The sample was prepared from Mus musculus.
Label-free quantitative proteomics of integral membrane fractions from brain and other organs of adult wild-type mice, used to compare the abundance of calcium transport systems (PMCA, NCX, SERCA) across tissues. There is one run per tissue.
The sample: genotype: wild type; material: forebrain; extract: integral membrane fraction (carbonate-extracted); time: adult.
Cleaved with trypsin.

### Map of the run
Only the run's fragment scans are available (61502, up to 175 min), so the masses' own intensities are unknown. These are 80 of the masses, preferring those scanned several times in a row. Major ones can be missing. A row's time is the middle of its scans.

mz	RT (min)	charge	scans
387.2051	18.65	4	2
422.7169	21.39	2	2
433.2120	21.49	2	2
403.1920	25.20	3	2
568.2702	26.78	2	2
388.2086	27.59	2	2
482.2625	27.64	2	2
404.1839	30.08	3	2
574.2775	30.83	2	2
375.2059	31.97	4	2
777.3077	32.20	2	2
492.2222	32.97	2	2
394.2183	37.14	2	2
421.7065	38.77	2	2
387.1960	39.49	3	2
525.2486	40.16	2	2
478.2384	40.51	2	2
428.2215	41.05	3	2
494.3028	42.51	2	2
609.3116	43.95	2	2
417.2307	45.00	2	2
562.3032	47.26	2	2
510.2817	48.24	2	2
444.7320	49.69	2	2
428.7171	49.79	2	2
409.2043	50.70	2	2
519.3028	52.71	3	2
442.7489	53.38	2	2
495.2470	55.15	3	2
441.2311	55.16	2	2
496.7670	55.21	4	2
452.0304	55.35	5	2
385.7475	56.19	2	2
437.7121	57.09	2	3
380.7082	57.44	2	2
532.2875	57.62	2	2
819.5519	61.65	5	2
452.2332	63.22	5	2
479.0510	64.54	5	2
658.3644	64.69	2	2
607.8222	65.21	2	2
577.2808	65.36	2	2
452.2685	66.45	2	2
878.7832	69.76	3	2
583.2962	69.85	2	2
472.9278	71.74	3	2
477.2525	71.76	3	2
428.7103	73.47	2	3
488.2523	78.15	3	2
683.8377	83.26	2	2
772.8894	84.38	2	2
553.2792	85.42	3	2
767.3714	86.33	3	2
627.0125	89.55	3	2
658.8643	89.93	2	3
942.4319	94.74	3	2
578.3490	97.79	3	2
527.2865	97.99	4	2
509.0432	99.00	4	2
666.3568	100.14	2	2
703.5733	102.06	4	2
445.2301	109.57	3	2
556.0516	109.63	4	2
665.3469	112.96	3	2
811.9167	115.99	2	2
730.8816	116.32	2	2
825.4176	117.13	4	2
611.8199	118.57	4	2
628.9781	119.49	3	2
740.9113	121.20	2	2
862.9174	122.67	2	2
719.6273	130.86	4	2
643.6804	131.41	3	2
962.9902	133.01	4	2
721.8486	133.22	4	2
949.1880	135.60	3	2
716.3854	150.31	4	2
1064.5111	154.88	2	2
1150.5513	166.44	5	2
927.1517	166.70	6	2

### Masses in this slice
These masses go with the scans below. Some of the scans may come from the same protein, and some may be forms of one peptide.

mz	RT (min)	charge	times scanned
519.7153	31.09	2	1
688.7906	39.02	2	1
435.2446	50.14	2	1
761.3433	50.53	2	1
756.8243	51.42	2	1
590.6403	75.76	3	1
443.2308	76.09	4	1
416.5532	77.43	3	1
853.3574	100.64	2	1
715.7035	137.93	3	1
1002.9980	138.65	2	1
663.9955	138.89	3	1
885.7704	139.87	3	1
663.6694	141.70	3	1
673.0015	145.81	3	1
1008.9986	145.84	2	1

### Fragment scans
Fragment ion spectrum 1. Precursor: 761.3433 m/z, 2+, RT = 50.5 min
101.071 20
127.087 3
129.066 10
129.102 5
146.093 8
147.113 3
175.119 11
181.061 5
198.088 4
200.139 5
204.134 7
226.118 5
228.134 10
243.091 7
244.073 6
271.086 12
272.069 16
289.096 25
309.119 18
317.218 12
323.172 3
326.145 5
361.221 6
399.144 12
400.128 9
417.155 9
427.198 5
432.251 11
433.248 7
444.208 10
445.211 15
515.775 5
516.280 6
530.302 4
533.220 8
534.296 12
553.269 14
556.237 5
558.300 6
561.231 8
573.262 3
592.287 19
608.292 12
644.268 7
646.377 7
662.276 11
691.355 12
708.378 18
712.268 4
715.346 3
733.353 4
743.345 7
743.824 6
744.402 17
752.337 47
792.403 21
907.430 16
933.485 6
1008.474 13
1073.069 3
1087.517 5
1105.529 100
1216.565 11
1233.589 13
Peak identities: 175.12 is y1, 361.22 is y3, 592.29 is y5, 691.36 is y6, 792.40 is y7, 907.43 is y8, 1008.47 is y9, 1105.53 is y10, 553.27 is y10(2+), 1233.59 is y11, 289.10 is b2, 417.16 is b3, 445.21 is y8-18(2+), 1087.52 is y10-18, 1216.57 is y11-17, 608.29 is y11-18(2+), 271.09 is b2-18, 272.07 is b2-17, 399.14 is b3-18, 400.13 is b3-17, 712.27 is b6-18, 101.07 is a1, 752.34 is p-18(2+), 226.12 is internal-QP
Possible identities:
  QC[Carbamidomethyl]QPTDTVC[Carbamidomethyl]ASVR	near certain

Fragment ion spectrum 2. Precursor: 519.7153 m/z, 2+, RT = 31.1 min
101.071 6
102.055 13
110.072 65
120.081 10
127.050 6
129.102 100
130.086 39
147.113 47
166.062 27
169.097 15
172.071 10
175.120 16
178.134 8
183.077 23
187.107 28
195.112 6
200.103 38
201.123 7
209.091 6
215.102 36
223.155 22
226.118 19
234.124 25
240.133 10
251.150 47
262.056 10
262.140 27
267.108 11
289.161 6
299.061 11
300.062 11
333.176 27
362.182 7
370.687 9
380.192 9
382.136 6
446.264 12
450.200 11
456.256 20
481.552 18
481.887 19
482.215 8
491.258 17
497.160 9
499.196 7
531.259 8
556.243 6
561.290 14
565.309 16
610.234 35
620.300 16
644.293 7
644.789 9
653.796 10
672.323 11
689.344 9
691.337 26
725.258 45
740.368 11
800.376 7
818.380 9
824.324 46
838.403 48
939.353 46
Peak identities: 147.11 is y1, 450.20 is y3, 610.23 is y4, 725.26 is y5, 824.32 is y6, 939.35 is y7, 215.10 is b2, 129.10 is y1-18, 130.09 is y1-17, 187.11 is a2
Possible identities:
  VDVDC[Carbamidomethyl]C[Carbamidomethyl]E[Methyl]K	very likely

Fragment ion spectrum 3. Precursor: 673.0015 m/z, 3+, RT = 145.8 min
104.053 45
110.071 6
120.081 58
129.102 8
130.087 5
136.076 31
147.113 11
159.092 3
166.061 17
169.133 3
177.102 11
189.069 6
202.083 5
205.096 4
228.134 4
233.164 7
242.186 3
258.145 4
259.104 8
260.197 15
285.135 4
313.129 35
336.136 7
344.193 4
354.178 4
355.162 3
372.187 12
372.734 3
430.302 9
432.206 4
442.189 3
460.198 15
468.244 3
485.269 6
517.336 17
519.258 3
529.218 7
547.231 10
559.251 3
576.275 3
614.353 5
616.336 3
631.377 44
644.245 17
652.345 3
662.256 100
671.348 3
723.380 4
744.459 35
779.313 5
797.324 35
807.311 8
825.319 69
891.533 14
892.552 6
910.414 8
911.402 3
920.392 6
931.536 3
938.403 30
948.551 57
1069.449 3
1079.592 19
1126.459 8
Peak identities: 147.11 is y1, 260.20 is y2, 430.30 is y4, 517.34 is y5, 631.38 is y6, 744.46 is y7, 372.73 is y7(2+), 891.53 is y8, 948.55 is y9, 1079.59 is y10, 166.06 is b1, 313.13 is b2, 460.20 is b3, 547.23 is b4, 662.26 is b5, 825.32 is b6, 938.40 is b7, 1069.45 is b8, 1126.46 is b9, 129.10 is y1-18, 130.09 is y1-17, 242.19 is y2-18, 614.35 is y6-17, 442.19 is b3-18, 529.22 is b4-18, 644.25 is b5-18, 807.31 is b6-18, 920.39 is b7-18, 285.14 is a2, 432.21 is a3, 797.32 is a6, 910.41 is a7, 177.10 is internal-GF-28, 189.07 is internal-MG, 202.08 is internal-NS, 205.10 is internal-GF, 228.13 is internal-IN, 258.15 is internal-SGI, 259.10 is internal-NSG, 336.14 is internal-MGF, 372.19 is internal-INSG, 104.05 is imm(M), 110.07 is imm(H), 120.08 is imm(F), 136.08 is imm(Y)
Possible identities:
  [Formyl]-HFFSDYLMGFINSGILK	very likely

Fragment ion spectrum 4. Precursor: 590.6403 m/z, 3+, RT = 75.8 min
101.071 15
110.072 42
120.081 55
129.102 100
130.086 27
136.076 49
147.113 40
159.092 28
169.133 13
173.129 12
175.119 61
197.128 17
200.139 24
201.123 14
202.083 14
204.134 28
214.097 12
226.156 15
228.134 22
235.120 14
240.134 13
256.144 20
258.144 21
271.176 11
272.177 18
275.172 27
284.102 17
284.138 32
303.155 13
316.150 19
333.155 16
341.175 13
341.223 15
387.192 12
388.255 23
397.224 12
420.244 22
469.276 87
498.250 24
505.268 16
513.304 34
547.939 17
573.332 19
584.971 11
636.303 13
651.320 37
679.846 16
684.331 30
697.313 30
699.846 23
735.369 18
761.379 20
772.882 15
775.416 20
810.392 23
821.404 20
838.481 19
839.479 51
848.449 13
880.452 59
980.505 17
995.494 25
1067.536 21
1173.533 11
Peak identities: 147.11 is y1, 275.17 is y2, 469.28 is y4, 761.38 is y6, 995.49 is y8, 498.25 is y8(2+), 679.85 is y11(2+), 772.88 is y12(2+), 821.40 is y13(2+), 547.94 is y13(3+), 226.16 is b2, 775.42 is b6, 505.27 is b8(2+), 651.32 is b10(2+), 699.85 is b11(2+), 129.10 is y1-18, 130.09 is y1-17, 258.14 is y2-17, 584.97 is p-17(3+), 397.22 is internal-PWL, 101.07 is imm(Q), 110.07 is imm(H), 136.08 is imm(Y), 159.09 is imm(W)
Possible identities:
  KPWLSYPHYEPPQK	near certain

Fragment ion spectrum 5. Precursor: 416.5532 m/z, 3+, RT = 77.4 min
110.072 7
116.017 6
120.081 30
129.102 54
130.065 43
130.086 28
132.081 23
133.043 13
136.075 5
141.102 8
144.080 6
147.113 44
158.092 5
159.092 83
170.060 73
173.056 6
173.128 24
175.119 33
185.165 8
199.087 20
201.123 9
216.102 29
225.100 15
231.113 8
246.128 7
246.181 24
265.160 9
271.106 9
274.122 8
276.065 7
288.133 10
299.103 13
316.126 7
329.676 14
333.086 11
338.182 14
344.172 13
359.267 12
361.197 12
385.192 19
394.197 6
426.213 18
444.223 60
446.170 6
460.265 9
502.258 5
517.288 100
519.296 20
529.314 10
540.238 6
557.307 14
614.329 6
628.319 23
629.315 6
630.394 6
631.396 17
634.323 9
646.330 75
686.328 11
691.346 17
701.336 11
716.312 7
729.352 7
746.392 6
Peak identities: -
Possible identities: no peptide assigned

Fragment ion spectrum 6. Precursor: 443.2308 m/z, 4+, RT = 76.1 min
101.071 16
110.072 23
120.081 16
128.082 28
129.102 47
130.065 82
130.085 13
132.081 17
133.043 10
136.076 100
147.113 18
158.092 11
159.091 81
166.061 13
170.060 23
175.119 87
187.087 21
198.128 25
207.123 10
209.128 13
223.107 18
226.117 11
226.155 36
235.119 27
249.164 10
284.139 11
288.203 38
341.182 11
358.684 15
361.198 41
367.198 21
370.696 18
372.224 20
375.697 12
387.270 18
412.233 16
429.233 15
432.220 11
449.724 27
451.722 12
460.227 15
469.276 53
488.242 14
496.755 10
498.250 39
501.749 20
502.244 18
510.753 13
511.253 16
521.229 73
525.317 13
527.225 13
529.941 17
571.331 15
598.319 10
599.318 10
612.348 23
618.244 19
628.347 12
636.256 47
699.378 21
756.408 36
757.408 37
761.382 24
The same neutral mass as scan 4, at another charge and at about the same time. The peaks in common include scan 4's b2, y1, y4, y6 and y8(2+).
Peak identities: 147.11 is y1, 372.22 is y3, 469.28 is y4, 598.32 is y5, 761.38 is y6, 449.72 is y7(2+), 498.25 is y8(2+), 226.16 is b2, 412.23 is b3, 525.32 is b4, 612.35 is b5, 129.10 is y1-18, 130.09 is y1-17, 209.13 is b2-17, 757.41 is b6-18, 496.76 is b8-17(2+), 527.23 is internal-PHYE, 101.07 is imm(Q), 110.07 is imm(H), 136.08 is imm(Y), 159.09 is imm(W)
Possible identities:
  KPWLSYPHYEPPQK	near certain

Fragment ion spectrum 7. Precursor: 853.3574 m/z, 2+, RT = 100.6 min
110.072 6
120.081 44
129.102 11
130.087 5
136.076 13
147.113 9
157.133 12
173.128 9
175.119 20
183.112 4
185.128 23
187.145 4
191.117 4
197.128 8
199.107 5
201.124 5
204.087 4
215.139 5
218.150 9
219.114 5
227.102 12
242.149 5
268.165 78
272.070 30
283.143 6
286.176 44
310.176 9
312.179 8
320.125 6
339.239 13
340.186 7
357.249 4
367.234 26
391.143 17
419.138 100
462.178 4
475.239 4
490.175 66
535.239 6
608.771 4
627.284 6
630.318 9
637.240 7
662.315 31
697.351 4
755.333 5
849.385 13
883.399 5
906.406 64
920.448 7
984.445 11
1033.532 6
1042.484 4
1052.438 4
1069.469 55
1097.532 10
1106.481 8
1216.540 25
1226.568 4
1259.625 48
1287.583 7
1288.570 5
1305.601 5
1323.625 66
Peak identities: 175.12 is y1, 312.18 is y2, 475.24 is y3, 849.39 is y7, 906.41 is y8, 1069.47 is y9, 535.24 is y9(2+), 1216.54 is y10, 608.77 is y10(2+), 1287.58 is y11, 272.07 is b2, 419.14 is b3, 490.18 is b4, 637.24 is b5, 1052.44 is y9-17, 391.14 is a3, 462.18 is a4, 191.12 is internal-FA-28, 219.11 is internal-FA, 110.07 is imm(H), 120.08 is imm(F), 136.08 is imm(Y)
Possible identities:
  C[Carbamidomethyl]Q[Ammonia-loss]FAFYGGESTYHR	likely

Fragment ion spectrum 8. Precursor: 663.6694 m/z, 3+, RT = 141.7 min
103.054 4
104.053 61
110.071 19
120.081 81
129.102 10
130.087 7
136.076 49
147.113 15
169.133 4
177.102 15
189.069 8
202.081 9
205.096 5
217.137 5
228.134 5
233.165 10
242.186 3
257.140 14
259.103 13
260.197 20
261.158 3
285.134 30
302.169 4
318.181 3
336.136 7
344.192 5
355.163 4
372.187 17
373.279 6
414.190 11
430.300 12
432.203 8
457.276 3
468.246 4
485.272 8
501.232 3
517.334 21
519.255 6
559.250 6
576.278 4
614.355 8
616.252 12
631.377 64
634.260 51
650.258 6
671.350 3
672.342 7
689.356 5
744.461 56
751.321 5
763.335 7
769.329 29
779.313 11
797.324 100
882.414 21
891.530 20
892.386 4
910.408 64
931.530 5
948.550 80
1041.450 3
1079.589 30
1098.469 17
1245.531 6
Against scan 3, the neutral mass is about 28.00 Da lighter. Recurring here: that scan's y2, y4, y5, y6, y7, y8, y9 and y10. Shifted by that mass: scan 3's b2 to 285.13, b3 to 432.20, b5 to 634.26, b6 to 797.32, b7 to 910.41.
Peak identities: 147.11 is y1, 260.20 is y2, 373.28 is y3, 430.30 is y4, 517.33 is y5, 631.38 is y6, 744.46 is y7, 891.53 is y8, 948.55 is y9, 1079.59 is y10, 285.13 is b2, 432.20 is b3, 634.26 is b5, 797.32 is b6, 910.41 is b7, 1041.45 is b8, 1098.47 is b9, 1245.53 is b10, 129.10 is y1-18, 130.09 is y1-17, 242.19 is y2-18, 614.36 is y6-17, 931.53 is y9-17, 414.19 is b3-18, 616.25 is b5-18, 779.31 is b6-18, 257.14 is a2, 769.33 is a6, 882.41 is a7, 177.10 is internal-GF-28, 189.07 is internal-MG, 202.08 is internal-NS, 205.10 is internal-GF, 228.13 is internal-IN, 233.17 is internal-FI-28, 259.10 is internal-NSG, 261.16 is internal-FI, 318.18 is internal-GFI, 336.14 is internal-MGF, 372.19 is internal-INSG, 104.05 is imm(M), 110.07 is imm(H), 120.08 is imm(F), 136.08 is imm(Y)
Possible identities:
  HFFSDYLMGFINSGILK	near certain

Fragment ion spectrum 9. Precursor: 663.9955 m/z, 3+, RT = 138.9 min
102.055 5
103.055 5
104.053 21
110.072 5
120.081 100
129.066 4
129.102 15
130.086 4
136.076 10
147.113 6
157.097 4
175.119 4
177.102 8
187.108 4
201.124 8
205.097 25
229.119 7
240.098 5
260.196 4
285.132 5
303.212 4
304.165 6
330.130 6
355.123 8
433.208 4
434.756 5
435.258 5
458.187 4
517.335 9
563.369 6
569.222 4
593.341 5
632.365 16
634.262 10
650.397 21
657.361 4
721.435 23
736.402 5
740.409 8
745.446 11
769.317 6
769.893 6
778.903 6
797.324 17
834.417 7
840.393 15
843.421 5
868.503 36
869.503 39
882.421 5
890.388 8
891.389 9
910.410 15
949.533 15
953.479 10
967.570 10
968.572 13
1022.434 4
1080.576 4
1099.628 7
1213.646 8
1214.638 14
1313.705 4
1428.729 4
Relative to scan 8, the neutral mass is about 0.98 Da heavier. Shared peaks include scan 8's b2, b5, b6, b7, y1, y2 and y5. Shifted by that mass: scan 8's y6 to 632.37, y7 to 745.45, y9 to 949.53, y10 to 1080.58.
Peak identities: 147.11 is y1, 260.20 is y2, 517.34 is y5, 632.37 is y6, 745.45 is y7, 949.53 is y9, 1080.58 is y10, 285.13 is b2, 634.26 is b5, 797.32 is b6, 910.41 is b7, 129.10 is y1-18, 130.09 is y1-17, 433.21 is internal-GFIN[Deamidated], 104.05 is imm(M), 110.07 is imm(H), 120.08 is imm(F), 136.08 is imm(Y)
Possible identities:
  HFFSDYLMGFIN[Deamidated]SGILK	near certain

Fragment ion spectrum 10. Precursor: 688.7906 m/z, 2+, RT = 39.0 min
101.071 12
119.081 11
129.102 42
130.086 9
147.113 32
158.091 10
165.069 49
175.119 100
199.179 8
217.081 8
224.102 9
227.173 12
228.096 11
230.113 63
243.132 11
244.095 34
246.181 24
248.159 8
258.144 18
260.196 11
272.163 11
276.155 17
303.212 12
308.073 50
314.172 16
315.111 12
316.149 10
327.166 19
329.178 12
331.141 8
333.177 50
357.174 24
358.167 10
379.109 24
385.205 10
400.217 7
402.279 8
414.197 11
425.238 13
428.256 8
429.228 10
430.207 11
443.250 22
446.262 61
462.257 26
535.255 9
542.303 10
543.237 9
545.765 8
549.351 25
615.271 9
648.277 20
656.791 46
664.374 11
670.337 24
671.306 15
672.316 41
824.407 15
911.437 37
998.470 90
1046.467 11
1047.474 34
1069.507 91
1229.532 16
Peak identities: 175.12 is y1, 303.21 is y2, 402.28 is y3, 549.35 is y4, 664.37 is y5, 824.41 is y6, 911.44 is y7, 998.47 is y8, 1069.51 is y9, 535.26 is y9(2+), 1229.53 is y10, 615.27 is y10(2+), 308.07 is b2, 379.11 is b3, 158.09 is y1-17, 315.11 is b3-64, 656.79 is p-64(2+)
Possible identities:
  M[Oxidation]C[Carbamidomethyl]ASSC[Carbamidomethyl]DFVKR	near certain

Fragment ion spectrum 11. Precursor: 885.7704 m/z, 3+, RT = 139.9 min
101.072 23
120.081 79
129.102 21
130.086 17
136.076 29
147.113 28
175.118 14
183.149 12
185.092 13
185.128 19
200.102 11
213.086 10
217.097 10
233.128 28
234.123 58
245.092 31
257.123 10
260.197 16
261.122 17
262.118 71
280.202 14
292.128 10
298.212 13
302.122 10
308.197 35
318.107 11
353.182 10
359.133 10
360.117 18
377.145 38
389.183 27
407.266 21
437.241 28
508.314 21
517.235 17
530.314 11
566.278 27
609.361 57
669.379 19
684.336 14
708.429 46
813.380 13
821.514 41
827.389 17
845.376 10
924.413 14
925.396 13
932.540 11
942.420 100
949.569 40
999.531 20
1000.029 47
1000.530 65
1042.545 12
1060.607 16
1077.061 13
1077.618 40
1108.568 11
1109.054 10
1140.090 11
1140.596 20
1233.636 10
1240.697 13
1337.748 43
Peak identities: 147.11 is y1, 260.20 is y2, 407.27 is y3, 508.31 is y4, 609.36 is y5, 708.43 is y6, 821.51 is y7, 949.57 is y8, 1240.70 is y10, 1337.75 is y11, 669.38 is y11(2+), 1140.09 is y19(2+), 262.12 is b2, 377.15 is b3, 684.34 is b6, 813.38 is b7, 942.42 is b8, 129.10 is y1-18, 130.09 is y1-17, 932.54 is y8-17, 1060.61 is y9-17, 530.31 is y9-18(2+), 245.09 is b2-17, 359.13 is b3-18, 360.12 is b3-17, 924.41 is b8-18, 925.40 is b8-17, 234.12 is a2, 185.09 is internal-DP-28, 213.09 is internal-DP, 233.13 is internal-PY-28, 257.12 is internal-QQ, 261.12 is internal-PY, 292.13 is internal-YQ, 308.20 is internal-PPI, 389.18 is internal-PYQ, 437.24 is internal-PPIE, 566.28 is internal-PPIEE, 101.07 is imm(Q), 120.08 is imm(F), 136.08 is imm(Y), 1140.60 is y19(2+) isotope
Possible identities:
  NFDPPIEEFNDPYQQLVTTFIK	near certain

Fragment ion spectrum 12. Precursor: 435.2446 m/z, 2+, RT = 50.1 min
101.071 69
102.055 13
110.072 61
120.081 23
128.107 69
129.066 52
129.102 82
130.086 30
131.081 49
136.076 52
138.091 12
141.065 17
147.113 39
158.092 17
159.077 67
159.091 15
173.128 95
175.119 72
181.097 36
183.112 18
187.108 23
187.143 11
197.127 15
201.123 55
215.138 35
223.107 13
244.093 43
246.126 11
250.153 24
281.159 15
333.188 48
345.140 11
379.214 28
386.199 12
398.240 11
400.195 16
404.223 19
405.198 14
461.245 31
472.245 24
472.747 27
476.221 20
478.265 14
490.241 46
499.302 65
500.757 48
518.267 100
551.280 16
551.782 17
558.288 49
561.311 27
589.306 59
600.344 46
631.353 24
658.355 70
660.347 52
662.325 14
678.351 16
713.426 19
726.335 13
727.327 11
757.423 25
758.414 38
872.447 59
Peak identities: -
Possible identities: unknown

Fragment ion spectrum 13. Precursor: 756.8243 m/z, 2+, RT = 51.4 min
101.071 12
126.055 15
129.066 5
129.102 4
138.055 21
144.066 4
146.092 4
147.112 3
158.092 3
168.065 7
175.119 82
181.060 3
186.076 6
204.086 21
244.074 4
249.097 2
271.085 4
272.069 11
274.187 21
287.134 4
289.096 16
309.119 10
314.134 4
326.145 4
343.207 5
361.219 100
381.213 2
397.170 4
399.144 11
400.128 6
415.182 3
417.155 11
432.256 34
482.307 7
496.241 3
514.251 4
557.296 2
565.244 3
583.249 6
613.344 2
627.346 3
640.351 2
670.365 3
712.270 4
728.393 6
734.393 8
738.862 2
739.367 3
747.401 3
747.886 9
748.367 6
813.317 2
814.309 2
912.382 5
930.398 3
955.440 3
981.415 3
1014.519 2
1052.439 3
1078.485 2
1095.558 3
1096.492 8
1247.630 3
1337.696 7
Relative to scan 1, this peptide measures about 9.04 Da lighter. Shared peaks include that scan's b2, b3, y1 and y3. Moved by the same mass: that scan's y5 to 583.25, y10 to 1096.49.
Peak identities: 175.12 is y1, 274.19 is y2, 361.22 is y3, 432.26 is y4, 583.25 is y5, 1096.49 is y10, 289.10 is b2, 417.16 is b3, 930.40 is b8, 158.09 is y1-17, 343.21 is y3-18, 565.24 is y5-18, 1078.49 is y10-18, 271.09 is b2-18, 272.07 is b2-17, 399.14 is b3-18, 400.13 is b3-17, 712.27 is b6-18, 813.32 is b7-18, 814.31 is b7-17, 912.38 is b8-18, 101.07 is a1, 314.13 is internal-PTD, 415.18 is internal-PTDT, 514.25 is internal-PTDTV
Possible identities:
  QC[Carbamidomethyl]QPTDTVC[Trioxidation]ASVR	very likely

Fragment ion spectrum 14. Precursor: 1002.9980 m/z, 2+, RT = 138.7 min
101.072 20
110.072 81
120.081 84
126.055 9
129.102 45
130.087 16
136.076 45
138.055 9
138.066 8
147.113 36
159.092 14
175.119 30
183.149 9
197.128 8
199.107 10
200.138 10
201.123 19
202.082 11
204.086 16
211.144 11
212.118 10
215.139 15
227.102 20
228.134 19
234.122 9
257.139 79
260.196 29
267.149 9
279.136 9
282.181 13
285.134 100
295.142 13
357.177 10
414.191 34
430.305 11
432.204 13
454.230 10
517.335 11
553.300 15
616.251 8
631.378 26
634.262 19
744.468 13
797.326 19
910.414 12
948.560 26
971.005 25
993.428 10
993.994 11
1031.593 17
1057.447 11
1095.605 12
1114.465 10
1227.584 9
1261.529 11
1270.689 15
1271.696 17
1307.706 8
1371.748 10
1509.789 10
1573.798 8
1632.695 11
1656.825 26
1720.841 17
Against scan 8, this peptide measures about 16.00 Da heavier. Shared peaks include that scan's b7, y1, y2, y4, y5, y6, y7 and y9. Moved by the same mass: scan 8's b8 to 1057.45, b9 to 1114.47, b10 to 1261.53, y10 to 1095.61.
Peak identities: 147.11 is y1, 260.20 is y2, 430.31 is y4, 517.34 is y5, 631.38 is y6, 744.47 is y7, 948.56 is y9, 1095.61 is y10, 1371.75 is y12, 1573.80 is y14, 1720.84 is y15, 285.13 is b2, 432.20 is b3, 634.26 is b5, 797.33 is b6, 910.41 is b7, 1057.45 is b8, 1114.47 is b9, 1261.53 is b10, 1632.70 is b14, 129.10 is y1-18, 130.09 is y1-17, 1031.59 is y10-64, 1509.79 is y14-64, 414.19 is b3-18, 616.25 is b5-18, 257.14 is a2, 971.01 is p-64(2+), 993.99 is p-18(2+), 200.14 is internal-IN-28, 202.08 is internal-NS, 228.13 is internal-IN, 267.15 is internal-FF-28, 295.14 is internal-FF, 110.07 is imm(H), 120.08 is imm(F), 136.08 is imm(Y)
Possible identities:
  HFFSDYLM[Oxidation]GFINSGILK	near certain

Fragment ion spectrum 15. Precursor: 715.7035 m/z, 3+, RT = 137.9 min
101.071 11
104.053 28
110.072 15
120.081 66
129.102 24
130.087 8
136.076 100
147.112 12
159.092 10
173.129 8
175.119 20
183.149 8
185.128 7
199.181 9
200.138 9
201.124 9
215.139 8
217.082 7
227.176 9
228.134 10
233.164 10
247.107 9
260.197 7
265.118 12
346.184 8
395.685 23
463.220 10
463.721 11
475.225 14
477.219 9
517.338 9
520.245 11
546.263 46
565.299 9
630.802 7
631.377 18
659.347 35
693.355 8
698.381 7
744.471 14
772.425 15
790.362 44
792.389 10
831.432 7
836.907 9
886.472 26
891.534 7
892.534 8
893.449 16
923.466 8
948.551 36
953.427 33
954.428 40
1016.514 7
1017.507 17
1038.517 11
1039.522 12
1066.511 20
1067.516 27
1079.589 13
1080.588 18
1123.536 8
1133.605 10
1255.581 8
Compared with scan 8, this peptide measures about 156.10 Da heavier. The peaks in common include that scan's y1, y2, y5, y6, y7, y8, y9 and y10. Moved by the same mass: that scan's b5 to 790.36 (b6 here), b6 to 953.43 (b7 here), b7 to 1066.51 (b8 here).
Peak identities: 147.11 is y1, 260.20 is y2, 517.34 is y5, 631.38 is y6, 744.47 is y7, 891.53 is y8, 948.55 is y9, 1079.59 is y10, 790.36 is b6, 395.69 is b6(2+), 953.43 is b7, 477.22 is b7(2+), 1066.51 is b8, 129.10 is y1-18, 130.09 is y1-17, 1038.52 is a8, 199.18 is internal-IL-28, 200.14 is internal-IN-28, 227.18 is internal-IL, 228.13 is internal-IN, 104.05 is imm(M), 110.07 is imm(H), 120.08 is imm(F), 136.08 is imm(Y), 892.53 is y8 isotope, 1039.52 is a8 isotope
Possible identities:
  RHFFSDYLMGFINSGILK	near certain

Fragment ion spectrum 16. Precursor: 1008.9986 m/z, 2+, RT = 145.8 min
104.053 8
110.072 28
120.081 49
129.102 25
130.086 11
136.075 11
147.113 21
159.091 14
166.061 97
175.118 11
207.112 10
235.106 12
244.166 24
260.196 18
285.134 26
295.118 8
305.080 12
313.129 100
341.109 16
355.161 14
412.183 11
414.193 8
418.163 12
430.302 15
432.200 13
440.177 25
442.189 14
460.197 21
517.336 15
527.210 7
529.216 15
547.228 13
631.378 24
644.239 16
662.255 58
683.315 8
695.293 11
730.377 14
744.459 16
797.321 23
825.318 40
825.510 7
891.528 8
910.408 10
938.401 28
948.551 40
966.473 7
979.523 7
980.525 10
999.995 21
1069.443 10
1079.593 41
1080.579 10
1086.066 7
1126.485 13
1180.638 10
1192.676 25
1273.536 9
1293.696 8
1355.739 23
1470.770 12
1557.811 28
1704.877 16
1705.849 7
Same neutral mass as scan 3, at another charge and at about the same time. The peaks in common include scan 3's y2, y4, y5, y6, y7, y8, y9 and y10.
Peak identities: 147.11 is y1, 260.20 is y2, 430.30 is y4, 517.34 is y5, 631.38 is y6, 744.46 is y7, 891.53 is y8, 948.55 is y9, 1079.59 is y10, 1192.68 is y11, 1355.74 is y12, 1470.77 is y13, 1557.81 is y14, 1704.88 is y15, 166.06 is b1, 313.13 is b2, 460.20 is b3, 547.23 is b4, 662.26 is b5, 825.32 is b6, 938.40 is b7, 1069.44 is b8, 1273.54 is b10, 129.10 is y1-18, 130.09 is y1-17, 295.12 is b2-18, 442.19 is b3-18, 529.22 is b4-18, 285.13 is a2, 432.20 is a3, 797.32 is a6, 910.41 is a7, 1000.00 is p-18(2+), 207.11 is internal-FS-28, 235.11 is internal-FS, 104.05 is imm(M), 110.07 is imm(H), 120.08 is imm(F), 136.08 is imm(Y)
Possible identities:
  [Formyl]-HFFSDYLMGFINSGILK	very likely

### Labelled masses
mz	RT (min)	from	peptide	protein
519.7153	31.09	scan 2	VDVDC[Carbamidomethyl]C[Carbamidomethyl]E[Methyl]K	Ly6h
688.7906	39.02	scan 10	M[Oxidation]C[Carbamidomethyl]ASSC[Carbamidomethyl]DFVKR	Ly6h
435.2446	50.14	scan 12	no label	-
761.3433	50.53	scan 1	QC[Carbamidomethyl]QPTDTVC[Carbamidomethyl]ASVR	Ly6h
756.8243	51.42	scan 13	QC[Carbamidomethyl]QPTDTVC[Trioxidation]ASVR	Ly6h
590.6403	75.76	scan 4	KPWLSYPHYEPPQK	Pcyox1
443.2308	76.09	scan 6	KPWLSYPHYEPPQK	Pcyox1
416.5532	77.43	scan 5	no label	-
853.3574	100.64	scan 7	C[Carbamidomethyl]Q[Ammonia-loss]FAFYGGESTYHR (uncertain)	Slc44a2, if the peptide is right
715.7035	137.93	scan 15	RHFFSDYLMGFINSGILK	Ly6h
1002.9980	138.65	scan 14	HFFSDYLM[Oxidation]GFINSGILK	Ly6h
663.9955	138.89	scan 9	HFFSDYLMGFIN[Deamidated]SGILK	Ly6h
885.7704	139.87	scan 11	NFDPPIEEFNDPYQQLVTTFIK	Pcyox1
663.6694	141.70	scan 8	HFFSDYLMGFINSGILK	Ly6h
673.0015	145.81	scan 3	[Formyl]-HFFSDYLMGFINSGILK	Ly6h
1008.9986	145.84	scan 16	[Formyl]-HFFSDYLMGFINSGILK	Ly6h

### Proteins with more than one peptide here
- Scans 1, 2, 3, 8, 9, 10, 13, 14, 15 and 16: 5 peptides of Lymphocyte antigen 6H (Ly6h, Q9WUC3). These scans cover residues 43-55 and 71-106 of its 139 residues.
- Scans 4, 6 and 11: 2 peptides of Prenylcysteine oxidase 1 (Pcyox1, Q9CQF9). These scans cover residues 328-349 and 431-444 of its 505 residues.